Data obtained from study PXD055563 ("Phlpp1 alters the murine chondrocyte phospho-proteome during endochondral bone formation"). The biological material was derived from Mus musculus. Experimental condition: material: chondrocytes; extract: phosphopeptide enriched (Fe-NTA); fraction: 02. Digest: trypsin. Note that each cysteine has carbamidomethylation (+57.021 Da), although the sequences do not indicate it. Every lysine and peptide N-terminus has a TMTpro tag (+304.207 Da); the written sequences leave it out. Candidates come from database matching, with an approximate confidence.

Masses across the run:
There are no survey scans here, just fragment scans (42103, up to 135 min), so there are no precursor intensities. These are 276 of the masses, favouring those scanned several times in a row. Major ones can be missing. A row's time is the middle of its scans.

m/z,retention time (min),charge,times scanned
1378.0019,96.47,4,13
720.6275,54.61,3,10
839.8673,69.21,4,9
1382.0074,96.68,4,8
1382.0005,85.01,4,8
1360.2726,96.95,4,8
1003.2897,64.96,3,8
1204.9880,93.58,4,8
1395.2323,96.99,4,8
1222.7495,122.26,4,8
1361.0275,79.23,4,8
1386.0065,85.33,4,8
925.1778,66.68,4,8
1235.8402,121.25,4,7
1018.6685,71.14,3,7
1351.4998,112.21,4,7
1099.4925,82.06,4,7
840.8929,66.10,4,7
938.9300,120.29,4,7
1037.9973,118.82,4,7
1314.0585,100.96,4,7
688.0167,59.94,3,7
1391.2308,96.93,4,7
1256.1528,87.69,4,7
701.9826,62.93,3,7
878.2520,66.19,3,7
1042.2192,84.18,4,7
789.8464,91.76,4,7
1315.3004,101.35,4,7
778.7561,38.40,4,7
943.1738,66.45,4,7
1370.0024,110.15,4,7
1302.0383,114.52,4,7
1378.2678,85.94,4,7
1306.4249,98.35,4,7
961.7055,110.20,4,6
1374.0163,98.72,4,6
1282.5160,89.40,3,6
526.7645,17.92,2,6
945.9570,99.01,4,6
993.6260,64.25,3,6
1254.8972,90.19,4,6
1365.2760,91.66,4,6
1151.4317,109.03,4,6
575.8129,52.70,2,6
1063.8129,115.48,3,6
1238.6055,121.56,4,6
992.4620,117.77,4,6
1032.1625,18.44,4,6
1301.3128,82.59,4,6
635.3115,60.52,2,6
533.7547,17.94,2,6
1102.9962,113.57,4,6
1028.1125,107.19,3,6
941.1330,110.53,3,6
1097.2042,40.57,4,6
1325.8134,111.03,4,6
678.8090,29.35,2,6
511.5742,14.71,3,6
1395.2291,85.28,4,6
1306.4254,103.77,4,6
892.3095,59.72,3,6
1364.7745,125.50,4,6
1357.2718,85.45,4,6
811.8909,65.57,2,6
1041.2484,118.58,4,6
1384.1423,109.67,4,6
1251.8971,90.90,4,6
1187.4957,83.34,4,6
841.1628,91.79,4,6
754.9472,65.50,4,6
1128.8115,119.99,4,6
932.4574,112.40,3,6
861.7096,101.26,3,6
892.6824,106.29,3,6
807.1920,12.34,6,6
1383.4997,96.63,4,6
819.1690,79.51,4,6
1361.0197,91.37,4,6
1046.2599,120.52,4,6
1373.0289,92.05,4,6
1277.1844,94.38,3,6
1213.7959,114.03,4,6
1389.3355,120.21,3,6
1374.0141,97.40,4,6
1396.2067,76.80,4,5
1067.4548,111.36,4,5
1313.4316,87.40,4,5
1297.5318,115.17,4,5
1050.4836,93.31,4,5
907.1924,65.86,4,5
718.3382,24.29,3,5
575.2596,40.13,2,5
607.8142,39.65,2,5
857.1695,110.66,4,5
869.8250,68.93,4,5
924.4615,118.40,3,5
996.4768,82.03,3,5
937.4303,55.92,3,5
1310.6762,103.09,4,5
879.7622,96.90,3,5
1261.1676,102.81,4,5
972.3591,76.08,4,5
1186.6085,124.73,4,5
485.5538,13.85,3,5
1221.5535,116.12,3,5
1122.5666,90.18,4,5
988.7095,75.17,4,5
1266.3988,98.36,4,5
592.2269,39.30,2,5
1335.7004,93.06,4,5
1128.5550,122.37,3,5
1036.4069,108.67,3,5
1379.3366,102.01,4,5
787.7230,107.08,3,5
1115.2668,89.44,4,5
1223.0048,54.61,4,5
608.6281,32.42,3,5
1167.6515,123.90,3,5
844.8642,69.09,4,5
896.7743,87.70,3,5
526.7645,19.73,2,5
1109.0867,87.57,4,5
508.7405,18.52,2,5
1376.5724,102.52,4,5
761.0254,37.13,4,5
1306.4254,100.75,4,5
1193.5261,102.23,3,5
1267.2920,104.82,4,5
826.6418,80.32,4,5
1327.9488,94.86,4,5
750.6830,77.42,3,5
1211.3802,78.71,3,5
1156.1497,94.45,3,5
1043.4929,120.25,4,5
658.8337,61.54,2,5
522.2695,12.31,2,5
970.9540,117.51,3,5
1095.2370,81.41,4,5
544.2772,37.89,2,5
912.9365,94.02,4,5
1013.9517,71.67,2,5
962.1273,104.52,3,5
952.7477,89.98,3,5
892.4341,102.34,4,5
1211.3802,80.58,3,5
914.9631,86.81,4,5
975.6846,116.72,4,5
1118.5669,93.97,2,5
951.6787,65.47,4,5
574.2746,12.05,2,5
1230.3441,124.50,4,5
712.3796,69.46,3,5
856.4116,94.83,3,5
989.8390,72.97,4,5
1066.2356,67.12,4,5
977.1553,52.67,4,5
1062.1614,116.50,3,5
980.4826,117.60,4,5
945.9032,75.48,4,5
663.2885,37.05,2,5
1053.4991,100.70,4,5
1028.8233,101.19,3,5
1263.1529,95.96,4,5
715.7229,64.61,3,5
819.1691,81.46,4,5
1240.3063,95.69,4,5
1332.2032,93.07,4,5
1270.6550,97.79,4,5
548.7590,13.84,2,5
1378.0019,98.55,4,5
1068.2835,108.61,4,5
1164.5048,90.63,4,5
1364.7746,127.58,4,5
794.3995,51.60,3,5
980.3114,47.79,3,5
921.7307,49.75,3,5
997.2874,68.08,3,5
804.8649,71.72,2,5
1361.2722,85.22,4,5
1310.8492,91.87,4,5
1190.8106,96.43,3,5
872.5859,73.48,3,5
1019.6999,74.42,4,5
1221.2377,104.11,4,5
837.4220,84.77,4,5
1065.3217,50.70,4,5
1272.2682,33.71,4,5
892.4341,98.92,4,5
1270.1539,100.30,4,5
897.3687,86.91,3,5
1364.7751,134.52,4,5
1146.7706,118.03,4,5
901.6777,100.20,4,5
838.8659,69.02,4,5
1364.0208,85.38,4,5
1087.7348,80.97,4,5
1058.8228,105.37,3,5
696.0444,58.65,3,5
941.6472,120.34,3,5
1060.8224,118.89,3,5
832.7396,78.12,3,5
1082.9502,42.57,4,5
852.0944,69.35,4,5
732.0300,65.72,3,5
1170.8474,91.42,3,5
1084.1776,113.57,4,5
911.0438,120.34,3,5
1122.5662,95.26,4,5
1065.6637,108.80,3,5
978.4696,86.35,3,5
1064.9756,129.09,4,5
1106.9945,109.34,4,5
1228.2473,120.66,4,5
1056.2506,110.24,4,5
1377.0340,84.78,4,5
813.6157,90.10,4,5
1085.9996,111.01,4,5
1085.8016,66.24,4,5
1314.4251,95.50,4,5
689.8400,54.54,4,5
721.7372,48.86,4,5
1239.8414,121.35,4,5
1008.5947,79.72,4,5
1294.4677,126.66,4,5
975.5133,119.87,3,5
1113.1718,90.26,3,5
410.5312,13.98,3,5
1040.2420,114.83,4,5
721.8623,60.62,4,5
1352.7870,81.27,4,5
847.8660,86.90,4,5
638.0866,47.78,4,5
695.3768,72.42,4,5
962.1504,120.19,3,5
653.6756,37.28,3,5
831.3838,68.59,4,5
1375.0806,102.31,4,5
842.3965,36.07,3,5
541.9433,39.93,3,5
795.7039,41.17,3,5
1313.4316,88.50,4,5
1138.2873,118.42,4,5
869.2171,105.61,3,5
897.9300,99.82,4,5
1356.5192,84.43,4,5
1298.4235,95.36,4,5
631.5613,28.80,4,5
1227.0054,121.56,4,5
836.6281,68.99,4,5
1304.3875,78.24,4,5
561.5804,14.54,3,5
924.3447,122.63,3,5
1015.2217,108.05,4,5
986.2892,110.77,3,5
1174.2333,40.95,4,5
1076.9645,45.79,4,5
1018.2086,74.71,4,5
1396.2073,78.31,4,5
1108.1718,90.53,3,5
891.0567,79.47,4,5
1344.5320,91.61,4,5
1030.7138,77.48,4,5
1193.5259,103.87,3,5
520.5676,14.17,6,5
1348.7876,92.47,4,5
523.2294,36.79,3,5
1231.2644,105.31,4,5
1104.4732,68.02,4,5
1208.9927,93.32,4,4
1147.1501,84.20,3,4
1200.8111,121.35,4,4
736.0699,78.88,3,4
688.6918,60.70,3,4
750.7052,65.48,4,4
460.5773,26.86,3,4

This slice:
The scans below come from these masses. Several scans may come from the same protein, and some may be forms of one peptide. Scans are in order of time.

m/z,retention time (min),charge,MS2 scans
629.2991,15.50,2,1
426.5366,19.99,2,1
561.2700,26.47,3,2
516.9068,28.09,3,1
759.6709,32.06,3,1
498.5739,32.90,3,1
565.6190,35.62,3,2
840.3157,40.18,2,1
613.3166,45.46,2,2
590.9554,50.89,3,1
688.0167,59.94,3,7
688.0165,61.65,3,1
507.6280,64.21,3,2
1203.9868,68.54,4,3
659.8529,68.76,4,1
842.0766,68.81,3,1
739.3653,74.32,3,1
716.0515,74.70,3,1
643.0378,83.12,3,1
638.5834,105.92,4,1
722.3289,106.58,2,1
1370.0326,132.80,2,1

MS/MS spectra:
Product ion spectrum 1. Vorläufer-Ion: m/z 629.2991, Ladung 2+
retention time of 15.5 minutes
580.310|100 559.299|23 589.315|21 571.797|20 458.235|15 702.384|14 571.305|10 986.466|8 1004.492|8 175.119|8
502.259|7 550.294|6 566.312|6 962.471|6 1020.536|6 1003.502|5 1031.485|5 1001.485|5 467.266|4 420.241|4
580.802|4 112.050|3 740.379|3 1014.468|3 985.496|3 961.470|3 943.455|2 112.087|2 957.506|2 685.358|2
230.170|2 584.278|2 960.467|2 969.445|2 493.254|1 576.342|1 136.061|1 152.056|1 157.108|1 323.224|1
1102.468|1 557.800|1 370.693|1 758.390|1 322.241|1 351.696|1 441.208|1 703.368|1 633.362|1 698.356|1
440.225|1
Assignment: DRGS[Phospho]PGER
Conf.: 99%
Peak assignments:
imm(R-17) 112.09
y1-18 157.11
y1 175.12
b4-98^2 351.70
y7-98^2 370.69
b1 420.24
y4-18 440.23
y4-17 441.21
y4 458.24
b7-98^2 493.25
b2 576.34
parent-98^2 580.31
y6-98 584.28
b3 633.36
b4-98 702.38
y7-98 740.38
b7-98 985.50

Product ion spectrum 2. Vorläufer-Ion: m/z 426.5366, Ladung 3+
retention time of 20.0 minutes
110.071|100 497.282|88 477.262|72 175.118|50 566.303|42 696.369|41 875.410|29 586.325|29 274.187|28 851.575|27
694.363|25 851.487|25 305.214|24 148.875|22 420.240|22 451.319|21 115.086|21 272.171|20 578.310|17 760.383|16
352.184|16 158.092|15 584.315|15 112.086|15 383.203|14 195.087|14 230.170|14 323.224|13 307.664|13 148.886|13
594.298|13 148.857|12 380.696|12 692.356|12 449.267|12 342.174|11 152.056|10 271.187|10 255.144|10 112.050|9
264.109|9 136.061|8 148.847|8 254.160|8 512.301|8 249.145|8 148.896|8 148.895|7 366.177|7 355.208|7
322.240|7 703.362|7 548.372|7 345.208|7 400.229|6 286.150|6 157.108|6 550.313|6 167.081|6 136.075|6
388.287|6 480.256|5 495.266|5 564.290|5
Assignment: unidentified

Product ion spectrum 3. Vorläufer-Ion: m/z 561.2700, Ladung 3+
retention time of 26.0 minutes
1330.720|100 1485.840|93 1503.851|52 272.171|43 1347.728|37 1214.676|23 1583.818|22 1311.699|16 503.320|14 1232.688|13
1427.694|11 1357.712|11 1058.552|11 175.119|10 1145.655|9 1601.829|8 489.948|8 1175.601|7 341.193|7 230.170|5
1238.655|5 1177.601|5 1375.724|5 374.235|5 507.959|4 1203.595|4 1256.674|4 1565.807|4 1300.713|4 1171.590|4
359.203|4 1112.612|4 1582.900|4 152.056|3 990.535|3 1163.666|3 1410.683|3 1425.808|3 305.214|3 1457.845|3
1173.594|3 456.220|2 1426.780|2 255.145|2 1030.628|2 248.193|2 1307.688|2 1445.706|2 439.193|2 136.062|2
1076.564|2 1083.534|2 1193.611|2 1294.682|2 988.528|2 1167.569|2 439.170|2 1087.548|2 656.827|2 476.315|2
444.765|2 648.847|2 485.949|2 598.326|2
Assignment: S[Phospho]SHKDS[Phospho]PR
Conf.: 85%
Peak assignments:
y1 175.12
y2-17 255.15
y2 272.17
cleaved tag 305.21
y3-98 341.19
y3 439.17
y5-98^2 444.77
y4-98 456.22
b3-98 598.33
b6-98^2 656.83
b4-98 1030.63
y7-98 1112.61
b5-98 1145.66

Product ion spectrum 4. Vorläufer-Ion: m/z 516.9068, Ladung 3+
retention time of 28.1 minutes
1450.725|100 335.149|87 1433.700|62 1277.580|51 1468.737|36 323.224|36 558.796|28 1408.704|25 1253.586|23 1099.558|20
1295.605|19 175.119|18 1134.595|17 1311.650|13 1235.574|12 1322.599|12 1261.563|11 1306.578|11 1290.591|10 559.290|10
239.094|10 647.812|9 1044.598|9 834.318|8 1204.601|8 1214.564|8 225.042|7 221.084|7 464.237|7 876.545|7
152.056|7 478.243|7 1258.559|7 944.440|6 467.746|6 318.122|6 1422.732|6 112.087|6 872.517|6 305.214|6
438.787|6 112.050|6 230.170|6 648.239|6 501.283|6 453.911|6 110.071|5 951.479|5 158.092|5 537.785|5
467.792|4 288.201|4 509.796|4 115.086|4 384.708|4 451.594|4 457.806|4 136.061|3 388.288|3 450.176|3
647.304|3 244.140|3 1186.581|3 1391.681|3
Assignment: RRWS[Phospho]EDCR
Conf.: 99%
Peak assignments:
imm(R-17) 112.09
y1-17 158.09
y1 175.12
cleaved tag 305.21
y2-17 318.12
y2 335.15
y3 450.18
b5-98^2 501.28
b6-98^2 558.80
y5-98 648.24
y6-98 834.32
b4-98 872.52
b6 1214.56

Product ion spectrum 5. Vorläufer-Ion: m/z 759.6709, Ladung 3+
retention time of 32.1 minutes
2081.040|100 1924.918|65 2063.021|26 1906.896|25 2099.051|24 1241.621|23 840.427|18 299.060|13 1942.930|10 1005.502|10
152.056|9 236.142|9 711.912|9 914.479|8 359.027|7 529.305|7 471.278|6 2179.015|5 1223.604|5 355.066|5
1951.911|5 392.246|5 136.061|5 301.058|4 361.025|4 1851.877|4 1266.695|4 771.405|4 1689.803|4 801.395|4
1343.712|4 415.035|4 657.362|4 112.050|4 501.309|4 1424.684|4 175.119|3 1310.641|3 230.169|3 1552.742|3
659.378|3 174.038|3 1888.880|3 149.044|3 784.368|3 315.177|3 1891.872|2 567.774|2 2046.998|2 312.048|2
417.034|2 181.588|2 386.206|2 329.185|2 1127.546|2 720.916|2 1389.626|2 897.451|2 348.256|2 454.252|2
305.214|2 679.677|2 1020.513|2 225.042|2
Assignment: SHQNS[Phospho]PTELNTDRAS[Phospho]R
Conf.: 98%
Peak assignments:
y1 175.12
y4-98^2 236.14
cleaved tag 305.21
y3-98 315.18
b3^2 329.19
b4^2 386.21
b1 392.25
y4-98 471.28
a2 501.31
b2 529.31
b3 657.36
b4 771.41
y7-98 801.40
b5-98 840.43
y8-98 914.48
y11-98 1241.62

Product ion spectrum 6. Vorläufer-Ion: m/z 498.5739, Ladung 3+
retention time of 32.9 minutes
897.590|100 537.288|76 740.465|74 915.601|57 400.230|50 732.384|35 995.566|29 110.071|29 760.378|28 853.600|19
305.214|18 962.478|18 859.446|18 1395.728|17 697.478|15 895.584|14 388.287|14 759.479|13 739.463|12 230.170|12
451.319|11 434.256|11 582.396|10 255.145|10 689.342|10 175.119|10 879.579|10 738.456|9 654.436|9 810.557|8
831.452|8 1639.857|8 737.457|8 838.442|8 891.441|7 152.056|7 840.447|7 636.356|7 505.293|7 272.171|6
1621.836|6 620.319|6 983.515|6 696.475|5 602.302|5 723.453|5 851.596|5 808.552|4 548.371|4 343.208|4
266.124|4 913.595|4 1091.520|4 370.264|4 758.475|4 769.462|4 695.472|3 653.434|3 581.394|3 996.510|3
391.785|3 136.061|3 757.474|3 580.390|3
Assignment: EADS[Phospho]AVHGAPR
Conf.: 99%
Peak assignments:
imm(H) 110.07
y1 175.12
y2-17 255.15
HGA internal 266.12
y2 272.17
cleaved tag 305.21
y3 343.21
y4 400.23
b1 434.26
b2 505.29
y5 537.29
b3 620.32
y6 636.36
b4-98 689.34
b5-98 760.38
b6-98 859.45
y9-98 891.44
y10-98 962.48
b7-98 996.51

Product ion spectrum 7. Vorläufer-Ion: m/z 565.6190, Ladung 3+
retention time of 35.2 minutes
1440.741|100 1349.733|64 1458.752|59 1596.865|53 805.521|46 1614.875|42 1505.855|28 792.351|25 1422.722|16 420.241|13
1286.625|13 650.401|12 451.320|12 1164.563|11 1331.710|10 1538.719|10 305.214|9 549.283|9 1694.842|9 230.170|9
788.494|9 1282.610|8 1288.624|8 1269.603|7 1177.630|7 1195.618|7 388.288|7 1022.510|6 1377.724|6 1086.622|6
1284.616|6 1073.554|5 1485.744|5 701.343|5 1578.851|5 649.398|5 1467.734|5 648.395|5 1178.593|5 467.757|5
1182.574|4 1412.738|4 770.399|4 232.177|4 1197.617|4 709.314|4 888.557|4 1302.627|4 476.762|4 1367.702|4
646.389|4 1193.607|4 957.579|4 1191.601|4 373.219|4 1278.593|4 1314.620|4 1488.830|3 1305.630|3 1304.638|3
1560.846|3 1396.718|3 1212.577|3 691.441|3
Assignment: DECT[Phospho]PTRK
Conf.: 99%
Peak assignments:
cleaved tag 305.21
b1 420.24
y1 451.32
b2 549.28
y3-17 691.44
b3 709.31
y4-17 788.49
b4-98 792.35
y4 805.52
y5-98 888.56
y7-98 1177.63
parent 1694.84

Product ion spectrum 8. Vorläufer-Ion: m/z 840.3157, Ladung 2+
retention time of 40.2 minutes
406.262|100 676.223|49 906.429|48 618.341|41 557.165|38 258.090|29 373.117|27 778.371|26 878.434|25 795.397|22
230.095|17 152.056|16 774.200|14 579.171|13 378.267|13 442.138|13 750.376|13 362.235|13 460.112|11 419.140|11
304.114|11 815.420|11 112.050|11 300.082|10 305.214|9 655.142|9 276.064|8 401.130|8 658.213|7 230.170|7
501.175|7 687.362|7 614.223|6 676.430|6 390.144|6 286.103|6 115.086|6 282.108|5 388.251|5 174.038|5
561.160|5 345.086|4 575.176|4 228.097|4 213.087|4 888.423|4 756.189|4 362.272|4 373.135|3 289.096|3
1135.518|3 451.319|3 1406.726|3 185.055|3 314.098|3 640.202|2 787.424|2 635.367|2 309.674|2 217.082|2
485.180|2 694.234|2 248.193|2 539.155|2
Assignment: TPDCQPCDS[Phospho]DT
Conf.: 80%
Alternative assignments: TPDCQPCDSDT[Phospho] (15%)
Peak assignments for the first candidate:
PD internal 213.09
y2-18 217.08
PC-28 internal 230.10
PC internal 258.09
DC internal 276.06
CQ internal 289.10
y3-98 304.11
cleaved tag 305.21
PDC internal 373.12
a1 378.27
b1 406.26
y4-98 419.14
PDCQ internal 501.18
y5-98 579.17
b3 618.34
PCDS[Phospho]D internal 655.14
y6-98 676.22
a4 750.38
y6-18 756.19
y6 774.20
b4 778.37
a5 878.43
b5-18 888.42
b5 906.43

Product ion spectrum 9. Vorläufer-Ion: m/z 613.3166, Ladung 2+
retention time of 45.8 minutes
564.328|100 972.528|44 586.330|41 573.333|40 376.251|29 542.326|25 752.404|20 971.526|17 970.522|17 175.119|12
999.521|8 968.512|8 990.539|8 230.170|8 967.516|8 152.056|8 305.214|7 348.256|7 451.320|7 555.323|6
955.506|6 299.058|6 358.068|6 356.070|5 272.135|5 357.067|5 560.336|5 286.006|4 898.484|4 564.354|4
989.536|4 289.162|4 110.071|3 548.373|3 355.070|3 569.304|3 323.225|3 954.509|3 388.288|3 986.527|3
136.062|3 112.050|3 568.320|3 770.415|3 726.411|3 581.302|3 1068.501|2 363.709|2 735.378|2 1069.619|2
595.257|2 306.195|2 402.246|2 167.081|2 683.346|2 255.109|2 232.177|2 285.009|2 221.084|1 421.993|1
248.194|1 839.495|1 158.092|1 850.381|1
Assignment: APS[Phospho]PSINR
Conf.: 99%
Peak assignments:
y1-17 158.09
y1 175.12
y2-17 272.14
y2 289.16
cleaved tag 305.21
a1 348.26
b1 376.25
y3 402.25
b3-98 542.33
parent-98^2 564.33
y5-18 568.32
y5-17 569.30
y5 586.33
b5-98 726.41
y7-98 752.40
b6-98 839.50
y7 850.38

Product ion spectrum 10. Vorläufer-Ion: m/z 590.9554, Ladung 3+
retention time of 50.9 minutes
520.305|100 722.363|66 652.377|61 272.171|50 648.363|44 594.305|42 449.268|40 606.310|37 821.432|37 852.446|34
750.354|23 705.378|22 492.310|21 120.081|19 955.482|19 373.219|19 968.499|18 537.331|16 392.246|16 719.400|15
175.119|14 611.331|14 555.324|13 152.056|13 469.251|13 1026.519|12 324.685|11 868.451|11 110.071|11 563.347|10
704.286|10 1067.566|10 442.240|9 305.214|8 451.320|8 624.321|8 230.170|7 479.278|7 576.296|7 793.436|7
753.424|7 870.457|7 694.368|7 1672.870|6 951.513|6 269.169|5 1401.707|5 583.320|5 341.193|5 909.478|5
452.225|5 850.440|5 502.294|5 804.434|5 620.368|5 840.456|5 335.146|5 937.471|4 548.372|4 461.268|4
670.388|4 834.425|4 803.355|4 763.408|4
Assignment: SSDQVFVHQS[Phospho]PR
Conf.: 99%
Peak assignments:
imm(H) 110.07
imm(F) 120.08
y1 175.12
y2 272.17
cleaved tag 305.21
y3-98 341.19
b1 392.25
b2-18 461.27
y4-98 469.25
b2 479.28
b3-18 576.30
b3 594.31
y5-98 606.31
a4 694.37
y5 704.29
y6-98 705.38
b4 722.36
a5 793.44
y6 803.36
b5 821.43
y7-98 852.45
y8-98 951.51
b6 968.50
b7 1067.57
b10-98 1401.71

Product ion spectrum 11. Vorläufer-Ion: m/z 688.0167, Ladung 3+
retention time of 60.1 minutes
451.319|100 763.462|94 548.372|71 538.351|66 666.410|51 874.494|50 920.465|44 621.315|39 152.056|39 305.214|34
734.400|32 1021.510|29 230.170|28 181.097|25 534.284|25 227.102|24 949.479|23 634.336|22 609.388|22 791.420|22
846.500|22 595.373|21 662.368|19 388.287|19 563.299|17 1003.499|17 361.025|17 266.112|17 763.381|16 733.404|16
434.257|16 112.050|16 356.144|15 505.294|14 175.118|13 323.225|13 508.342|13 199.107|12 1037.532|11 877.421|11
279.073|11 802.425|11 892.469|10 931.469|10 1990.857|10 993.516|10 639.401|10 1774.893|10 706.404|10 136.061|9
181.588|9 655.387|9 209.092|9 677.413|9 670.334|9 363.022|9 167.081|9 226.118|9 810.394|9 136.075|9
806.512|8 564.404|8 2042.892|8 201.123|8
Assignment: GGDSIGETPT[Phospho]PGASK
Conf.: 98%
Peak assignments:
TP-18 internal 181.10
TP internal 199.11
SI internal 201.12
PGA internal 226.12
PT[Phospho] internal 279.07
cleaved tag 305.21
y1 451.32
b3 534.28
y2 538.35
y3 609.39
b4 621.32
y4 666.41
a5 706.40
b5 734.40
y5 763.46
b6 791.42
y6-98 846.50
a7 892.47
b7 920.47
a8 993.52
b8-18 1003.50
b8 1021.51

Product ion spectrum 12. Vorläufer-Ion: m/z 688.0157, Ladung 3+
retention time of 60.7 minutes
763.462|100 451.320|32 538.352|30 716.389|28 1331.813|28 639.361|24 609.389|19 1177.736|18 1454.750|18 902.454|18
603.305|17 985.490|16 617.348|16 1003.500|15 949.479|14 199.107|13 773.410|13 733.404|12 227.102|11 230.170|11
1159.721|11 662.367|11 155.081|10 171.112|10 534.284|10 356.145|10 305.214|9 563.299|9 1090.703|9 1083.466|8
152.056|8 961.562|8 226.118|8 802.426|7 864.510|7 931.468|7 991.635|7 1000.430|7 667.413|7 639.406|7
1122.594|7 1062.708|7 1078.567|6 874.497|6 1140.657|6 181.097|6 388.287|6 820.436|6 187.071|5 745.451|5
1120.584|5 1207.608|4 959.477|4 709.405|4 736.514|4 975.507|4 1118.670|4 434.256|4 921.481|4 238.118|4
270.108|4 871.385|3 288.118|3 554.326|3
The same precursor as scan 11. A modification may sit on another residue here, which would move the fragments between the two sites. Shared peaks include that scan's b3, y1, y2, y3 and y5.
Assignment: GGDS[Phospho]IGETPTPGASK
Conf.: 99%
Peak assignments:
PG internal 155.08
IG internal 171.11
TP-18 internal 181.10
GE internal 187.07
TP internal 199.11
PGA internal 226.12
GET-18 internal 270.11
GET internal 288.12
cleaved tag 305.21
y1 451.32
b3 534.28
y2 538.35
b4-98 603.31
y3 609.39
b5-98 716.39
y5-18 745.45
y5 763.46
b6-98 773.41
y6 864.51
b6 871.39
b7-98 902.45
y7 961.56
b7 1000.43
b8-98 1003.50
b8-18 1083.47

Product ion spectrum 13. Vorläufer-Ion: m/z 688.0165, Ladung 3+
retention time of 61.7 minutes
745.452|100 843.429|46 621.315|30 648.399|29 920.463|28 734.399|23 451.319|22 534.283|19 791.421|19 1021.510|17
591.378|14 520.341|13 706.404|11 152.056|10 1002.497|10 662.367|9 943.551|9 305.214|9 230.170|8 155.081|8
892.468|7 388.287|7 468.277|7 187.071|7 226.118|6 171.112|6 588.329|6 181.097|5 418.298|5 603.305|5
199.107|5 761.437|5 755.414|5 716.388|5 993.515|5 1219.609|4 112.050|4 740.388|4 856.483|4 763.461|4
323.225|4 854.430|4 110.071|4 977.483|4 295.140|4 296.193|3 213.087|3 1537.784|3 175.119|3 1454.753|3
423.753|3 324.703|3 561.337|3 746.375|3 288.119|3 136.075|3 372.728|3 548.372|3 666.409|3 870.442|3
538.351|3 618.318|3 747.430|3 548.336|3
Same precursor as scan 11, but 2 min later. A modification may sit on another residue here, which would move the fragments between the two sites. Shared peaks include scan 11's b3, b4, b5, b6, b7, b8 and y1.
Assignment: GGDSIGETPTPGAS[Phospho]K
Conf.: 99%
Peak assignments:
PG internal 155.08
IG internal 171.11
TP-18 internal 181.10
GE internal 187.07
TP internal 199.11
PGA internal 226.12
GET internal 288.12
y3-98^2 296.19
cleaved tag 305.21
y4-98^2 324.70
y6-98^2 423.75
y1 451.32
y2-98 520.34
b3 534.28
y3-98 591.38
b4-18 603.31
y2 618.32
b4 621.32
y4-98 648.40
a5 706.40
b5-18 716.39
b5 734.40
y5-98 745.45
y4 746.38
b6 791.42
y5 843.43
a7 892.47
b7 920.46
y7-98 943.55
a8 993.52
b8 1021.51
b10 1219.61

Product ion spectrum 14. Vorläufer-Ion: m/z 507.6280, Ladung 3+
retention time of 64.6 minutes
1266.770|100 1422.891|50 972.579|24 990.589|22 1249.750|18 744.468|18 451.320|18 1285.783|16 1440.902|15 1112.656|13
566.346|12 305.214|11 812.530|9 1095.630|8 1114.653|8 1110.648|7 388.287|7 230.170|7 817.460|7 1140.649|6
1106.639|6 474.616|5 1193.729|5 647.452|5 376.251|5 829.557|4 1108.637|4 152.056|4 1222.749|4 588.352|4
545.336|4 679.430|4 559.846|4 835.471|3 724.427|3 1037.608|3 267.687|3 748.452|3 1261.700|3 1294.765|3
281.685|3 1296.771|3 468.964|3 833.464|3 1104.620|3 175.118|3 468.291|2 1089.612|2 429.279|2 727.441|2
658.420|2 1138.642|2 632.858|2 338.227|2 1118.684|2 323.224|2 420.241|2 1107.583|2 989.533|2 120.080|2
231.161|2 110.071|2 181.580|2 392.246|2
Assignment: RTLS[Phospho]IDK
Conf.: 60%
Alternative assignments: RTIS[Phospho]LDK (35%)
Peak assignments for the first candidate:
b1^2 231.16
b2^2 281.69
cleaved tag 305.21
b3^2 338.23
b5-98^2 429.28
y1 451.32
b2-17 545.34
y2 566.35
a3 647.45
b3-17 658.42
y3 679.43
b4-98 744.47
y4-98 748.45
b6-98 972.58

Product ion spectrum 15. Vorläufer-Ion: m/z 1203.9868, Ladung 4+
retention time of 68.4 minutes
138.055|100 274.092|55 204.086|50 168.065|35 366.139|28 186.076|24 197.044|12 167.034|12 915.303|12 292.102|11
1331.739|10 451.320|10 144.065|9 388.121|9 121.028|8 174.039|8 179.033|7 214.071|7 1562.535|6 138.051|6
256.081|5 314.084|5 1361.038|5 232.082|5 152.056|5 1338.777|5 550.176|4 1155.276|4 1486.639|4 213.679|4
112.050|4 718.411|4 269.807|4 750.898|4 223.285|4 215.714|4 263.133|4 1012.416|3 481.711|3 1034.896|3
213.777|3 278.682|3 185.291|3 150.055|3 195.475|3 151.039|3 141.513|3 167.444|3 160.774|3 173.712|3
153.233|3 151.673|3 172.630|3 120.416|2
Assignment: unassigned

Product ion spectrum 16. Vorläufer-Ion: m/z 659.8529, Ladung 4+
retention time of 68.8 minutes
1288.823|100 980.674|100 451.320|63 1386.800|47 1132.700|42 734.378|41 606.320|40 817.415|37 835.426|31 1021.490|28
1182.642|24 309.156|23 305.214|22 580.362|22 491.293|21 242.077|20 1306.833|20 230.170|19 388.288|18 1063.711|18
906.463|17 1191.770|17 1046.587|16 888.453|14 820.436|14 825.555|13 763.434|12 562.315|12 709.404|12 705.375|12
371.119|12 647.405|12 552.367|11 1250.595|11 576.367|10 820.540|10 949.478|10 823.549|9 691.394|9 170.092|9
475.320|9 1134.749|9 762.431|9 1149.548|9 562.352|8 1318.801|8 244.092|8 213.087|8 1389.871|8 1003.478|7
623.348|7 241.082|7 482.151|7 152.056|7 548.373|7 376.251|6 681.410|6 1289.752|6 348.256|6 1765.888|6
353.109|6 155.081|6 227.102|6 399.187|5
Assignment: WDQTADQTPGAT[Phospho]PKK
Conf.: 99%
Peak assignments:
PG internal 155.08
DQ internal 244.09
cleaved tag 305.21
y1 451.32
b1 491.29
b2 606.32
b3 734.38
b4-18 817.42
b4 835.43
b5-18 888.45
b5 906.46
y3 980.67
b6-18 1003.48
b6 1021.49
y4-98 1063.71
y5-98 1134.75
b7 1149.55
y6-98 1191.77
b8 1250.60
y7-98 1288.82
y6 1289.75
y7 1386.80
y8-98 1389.87

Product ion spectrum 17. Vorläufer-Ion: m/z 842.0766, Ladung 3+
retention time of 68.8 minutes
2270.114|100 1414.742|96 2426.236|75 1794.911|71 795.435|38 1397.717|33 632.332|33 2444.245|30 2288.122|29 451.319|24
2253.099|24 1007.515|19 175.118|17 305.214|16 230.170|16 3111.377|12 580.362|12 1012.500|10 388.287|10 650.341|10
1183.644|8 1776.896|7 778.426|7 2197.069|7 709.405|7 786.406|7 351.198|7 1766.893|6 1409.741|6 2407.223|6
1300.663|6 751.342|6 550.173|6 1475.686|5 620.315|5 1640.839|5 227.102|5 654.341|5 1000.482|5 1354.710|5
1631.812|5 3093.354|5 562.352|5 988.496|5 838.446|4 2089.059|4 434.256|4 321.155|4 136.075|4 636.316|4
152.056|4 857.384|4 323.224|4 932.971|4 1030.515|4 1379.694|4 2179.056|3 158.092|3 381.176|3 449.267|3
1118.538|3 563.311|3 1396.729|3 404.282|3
Assignment: GSGGS[Phospho]PGPEPPGRPDGSSLLYR
Conf.: 90%
Peak assignments:
imm(Y) 136.08
y1-17 158.09
y1 175.12
PE internal 227.10
cleaved tag 305.21
y2-17 321.16
PGPE internal 381.18
b2 449.27
b4 563.31
PPGRPD internal 620.32
b5-98 632.33
y12-18^2 650.34
b7-98 786.41
y7 795.44
b19-98^2 988.50
y9 1007.52
b9-98 1012.50
y12-17 1300.66
y13-18 1396.73
y13-17 1397.72
y13 1414.74
b15-98 1631.81
y15 1640.84
y17-18 1776.90
y17 1794.91
b20-98 2089.06

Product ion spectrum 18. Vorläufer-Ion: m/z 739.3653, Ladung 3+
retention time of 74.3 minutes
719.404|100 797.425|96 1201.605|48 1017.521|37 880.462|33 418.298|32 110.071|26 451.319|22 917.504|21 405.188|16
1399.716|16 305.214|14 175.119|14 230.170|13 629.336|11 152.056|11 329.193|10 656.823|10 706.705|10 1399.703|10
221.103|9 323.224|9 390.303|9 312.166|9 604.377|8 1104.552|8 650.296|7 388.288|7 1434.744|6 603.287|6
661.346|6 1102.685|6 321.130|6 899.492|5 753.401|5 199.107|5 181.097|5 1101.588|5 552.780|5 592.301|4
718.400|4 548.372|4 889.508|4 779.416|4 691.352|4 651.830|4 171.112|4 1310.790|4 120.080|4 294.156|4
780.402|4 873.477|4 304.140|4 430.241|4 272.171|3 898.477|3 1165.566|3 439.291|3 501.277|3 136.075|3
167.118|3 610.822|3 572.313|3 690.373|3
Assignment: IWDPTPSHT[Phospho]PAGAATPGR
Conf.: 95%
Peak assignments:
imm(H) 110.07
PT-28 internal 171.11
y1 175.12
PT-18 internal 181.10
PT internal 199.11
cleaved tag 305.21
y3-17 312.17
y3 329.19
a1 390.30
b1 418.30
y4 430.24
y5 501.28
y12-98^2 552.78
y6 572.31
b2 604.38
b8-18^2 610.82
y7 629.34
y13^2 650.30
y14-98^2 651.83
b9-98^2 661.35
parent-98^3 706.71
b3 719.40
y9-18 779.42
y9-17 780.40
y9 797.43
y10-98 880.46
a5 889.51
b5-18 899.49
b5 917.50
y11-98 1017.52
b7 1101.59
y12-98 1104.55
y13-98 1201.61
y15-98 1399.70

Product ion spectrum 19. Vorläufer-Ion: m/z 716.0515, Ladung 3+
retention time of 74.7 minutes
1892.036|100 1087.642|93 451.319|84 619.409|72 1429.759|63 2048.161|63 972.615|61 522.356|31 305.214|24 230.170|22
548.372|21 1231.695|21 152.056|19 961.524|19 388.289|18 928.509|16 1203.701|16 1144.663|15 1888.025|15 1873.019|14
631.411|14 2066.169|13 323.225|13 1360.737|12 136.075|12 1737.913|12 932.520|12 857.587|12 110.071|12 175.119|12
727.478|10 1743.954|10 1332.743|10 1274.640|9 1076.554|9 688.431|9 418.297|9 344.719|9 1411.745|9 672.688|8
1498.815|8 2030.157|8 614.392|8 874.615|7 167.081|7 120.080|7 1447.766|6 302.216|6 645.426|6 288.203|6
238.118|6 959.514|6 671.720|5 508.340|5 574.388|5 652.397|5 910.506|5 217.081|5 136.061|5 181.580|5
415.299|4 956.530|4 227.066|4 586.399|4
Assignment: RGILLDDGSES[Phospho]PAK
Conf.: 99%
Peak assignments:
SE internal 217.08
cleaved tag 305.21
y4-98^2 344.72
y1 451.32
y2 522.36
b3-17 614.39
y3 619.41
y4-98 688.43
b4-17 727.48
b5 857.59
y7-98 961.52
b6 972.62
y8-98 1076.55
b7 1087.64
b8 1144.66
a9 1203.70
b9 1231.70
a10 1332.74
b10 1360.74
b11-98 1429.76

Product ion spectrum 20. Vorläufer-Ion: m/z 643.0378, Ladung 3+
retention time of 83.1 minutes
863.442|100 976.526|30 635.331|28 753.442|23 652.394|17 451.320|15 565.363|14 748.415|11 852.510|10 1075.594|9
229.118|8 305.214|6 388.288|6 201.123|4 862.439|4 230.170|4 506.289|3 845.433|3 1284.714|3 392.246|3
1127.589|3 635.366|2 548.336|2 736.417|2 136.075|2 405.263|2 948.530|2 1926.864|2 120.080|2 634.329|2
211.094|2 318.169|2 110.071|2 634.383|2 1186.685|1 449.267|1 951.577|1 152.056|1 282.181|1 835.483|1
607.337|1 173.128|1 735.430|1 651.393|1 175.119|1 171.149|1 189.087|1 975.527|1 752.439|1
Assignment: SGGELDIVVTSNK
Conf.: 99%
Peak assignments:
VT-28 internal 173.13
TS internal 189.09
VT internal 201.12
LD internal 229.12
cleaved tag 305.21
b1 392.25
b2 449.27
y1 451.32
b3 506.29
y2-17 548.34
y2 565.36
a4 607.34
y3-18 634.38
b4 635.33
y3-17 635.37
y3 652.39
y4-18 735.43
y4-17 736.42
b5 748.42
y4 753.44
y5-17 835.48
b6-18 845.43
y5 852.51
b6 863.44
a7 948.53
y6 951.58
b7 976.53
b8 1075.59

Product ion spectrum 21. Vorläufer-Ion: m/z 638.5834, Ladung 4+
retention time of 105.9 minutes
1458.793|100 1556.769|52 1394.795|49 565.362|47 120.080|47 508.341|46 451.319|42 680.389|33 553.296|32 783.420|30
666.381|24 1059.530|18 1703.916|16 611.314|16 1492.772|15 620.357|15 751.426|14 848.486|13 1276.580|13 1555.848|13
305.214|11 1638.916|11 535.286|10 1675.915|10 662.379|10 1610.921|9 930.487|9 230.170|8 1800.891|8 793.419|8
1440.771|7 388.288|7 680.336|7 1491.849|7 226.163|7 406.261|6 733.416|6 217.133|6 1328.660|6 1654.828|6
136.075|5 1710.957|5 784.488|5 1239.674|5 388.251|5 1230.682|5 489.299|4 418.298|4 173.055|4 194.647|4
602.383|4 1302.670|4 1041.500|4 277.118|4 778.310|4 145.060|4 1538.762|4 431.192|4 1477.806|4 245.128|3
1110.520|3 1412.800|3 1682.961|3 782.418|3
Assignment: TM[Oxidation]IIS[Phospho]PERLDPFADGGK
Conf.: 99%
Peak assignments:
imm(F) 120.08
DG-28 internal 145.06
DG internal 173.06
PF-28 internal 217.13
y1^2 226.16
PF internal 245.13
cleaved tag 305.21
b1 406.26
DPFA internal 431.19
y1 451.32
b2-64 489.30
y2 508.34
b2-18 535.29
b2 553.30
y3 565.36
b3-64 602.38
PERLD internal 611.31
y4-18 662.38
b3 666.38
y4 680.39
y5-18 733.42
y5 751.43
b5-98 848.49
b8-98 1230.68
b8 1328.66
b10-98 1458.79
b10-64 1492.77
b10-18 1538.76
b11-98 1555.85
b10 1556.77
b12 1800.89

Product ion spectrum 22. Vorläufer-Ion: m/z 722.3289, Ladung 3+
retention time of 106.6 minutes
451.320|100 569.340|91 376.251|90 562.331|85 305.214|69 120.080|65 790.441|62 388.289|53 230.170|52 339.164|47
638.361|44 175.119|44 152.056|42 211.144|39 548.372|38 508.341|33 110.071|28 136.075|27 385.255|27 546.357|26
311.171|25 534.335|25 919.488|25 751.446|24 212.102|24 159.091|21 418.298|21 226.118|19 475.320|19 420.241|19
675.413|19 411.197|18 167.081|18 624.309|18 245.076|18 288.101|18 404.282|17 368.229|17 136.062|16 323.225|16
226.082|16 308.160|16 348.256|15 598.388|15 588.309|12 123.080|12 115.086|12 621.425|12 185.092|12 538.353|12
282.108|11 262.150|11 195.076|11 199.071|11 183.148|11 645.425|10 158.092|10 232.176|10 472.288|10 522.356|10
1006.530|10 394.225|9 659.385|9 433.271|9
Assignment: AWLDEDS[Phospho]NLS[Phospho]PSPLR via the M+1 peak
Conf.: 99%
Peak assignments:
y1-17 158.09
imm(W) 159.09
y1 175.12
cleaved tag 305.21
a1 348.26
y3-17 368.23
b1 376.25
y3 385.26
y4 472.29
a2 534.34
b2 562.33
y5 569.34
y6-98 638.36
b3 675.41
y7-98 751.45
b4 790.44
b5 919.49

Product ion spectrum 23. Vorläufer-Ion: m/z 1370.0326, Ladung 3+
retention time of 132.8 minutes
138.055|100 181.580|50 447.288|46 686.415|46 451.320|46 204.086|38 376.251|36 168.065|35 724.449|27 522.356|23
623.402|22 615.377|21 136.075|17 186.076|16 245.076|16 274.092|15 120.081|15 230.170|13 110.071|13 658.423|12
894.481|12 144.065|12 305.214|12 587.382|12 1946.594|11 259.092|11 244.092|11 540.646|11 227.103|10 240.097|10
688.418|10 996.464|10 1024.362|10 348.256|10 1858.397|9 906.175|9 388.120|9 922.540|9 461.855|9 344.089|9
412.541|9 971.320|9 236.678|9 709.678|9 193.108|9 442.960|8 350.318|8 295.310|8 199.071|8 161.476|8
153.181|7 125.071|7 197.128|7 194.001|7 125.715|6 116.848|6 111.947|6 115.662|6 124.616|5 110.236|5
Assignment: no confident match

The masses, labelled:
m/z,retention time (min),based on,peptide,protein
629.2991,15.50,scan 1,DRGS[Phospho]PGER,Hic1
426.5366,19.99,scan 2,not assigned,-
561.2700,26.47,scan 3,S[Phospho]SHKDS[Phospho]PR,U2surp
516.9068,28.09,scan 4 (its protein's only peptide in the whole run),RRWS[Phospho]EDCR,Erf (rests on one peptide)
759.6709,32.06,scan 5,SHQNS[Phospho]PTELNTDRAS[Phospho]R,Rbl2
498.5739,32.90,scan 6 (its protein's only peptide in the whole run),EADS[Phospho]AVHGAPR,Mfsd1 (rests on one peptide)
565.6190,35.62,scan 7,DECT[Phospho]PTRK,U2surp
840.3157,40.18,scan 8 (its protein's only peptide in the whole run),TPDCQPCDS[Phospho]DT (site uncertain),Lrig3 (rests on one peptide)
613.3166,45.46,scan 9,APS[Phospho]PSINR,Rabgef1
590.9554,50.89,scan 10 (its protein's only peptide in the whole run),SSDQVFVHQS[Phospho]PR,Fancm (rests on one peptide)
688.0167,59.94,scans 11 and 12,GGDS[Phospho]IGETPTPGASK,Sf3b1
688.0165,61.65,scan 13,GGDSIGETPTPGAS[Phospho]K,Sf3b1
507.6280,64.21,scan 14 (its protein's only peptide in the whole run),RTLS[Phospho]IDK (I or L uncertain),Pfkl (or a close relative) (rests on one peptide)
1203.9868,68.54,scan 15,not assigned,-
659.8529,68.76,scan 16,WDQTADQTPGAT[Phospho]PKK,Sf3b1
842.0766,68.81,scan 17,GSGGS[Phospho]PGPEPPGRPDGSSLLYR,Hic1
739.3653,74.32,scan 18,IWDPTPSHT[Phospho]PAGAATPGR,Sf3b1
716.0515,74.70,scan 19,RGILLDDGSES[Phospho]PAK,Rbl2
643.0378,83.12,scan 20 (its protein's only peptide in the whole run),SGGELDIVVTSNK,Prrc1 (rests on one peptide)
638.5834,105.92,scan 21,TM[Oxidation]IIS[Phospho]PERLDPFADGGK,Sf3b1
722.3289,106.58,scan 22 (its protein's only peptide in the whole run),AWLDEDS[Phospho]NLS[Phospho]PSPLR via the M+1 peak,Ino80b (rests on one peptide)
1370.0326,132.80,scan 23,not assigned,-

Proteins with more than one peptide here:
- Scans 1 and 17: 2 peptides of Hypermethylated in cancer 1 protein (Hic1, Q9R1Y5). These scans cover residues 309-330 and 348-355 of its 733 residues.
- Scans 3 and 7: 2 peptides of U2 snRNP-associated SURP motif-containing protein (U2surp, Q6NV83). These scans cover residues 916-923 and 969-976 of its 1029 residues.
- Scans 5 and 19: 2 peptides of Retinoblastoma-like protein 2 (Rbl2, Q64700). These scans cover residues 942-957 and 1098-1111 of its 1135 residues.
- Scans 11, 12, 13, 16, 18 and 21: 4 peptides of Splicing factor 3B subunit 1 (Sf3b1, Q99NB9). These scans cover residues 125-141, 200-214, 253-270 and 319-333 of its 1304 residues.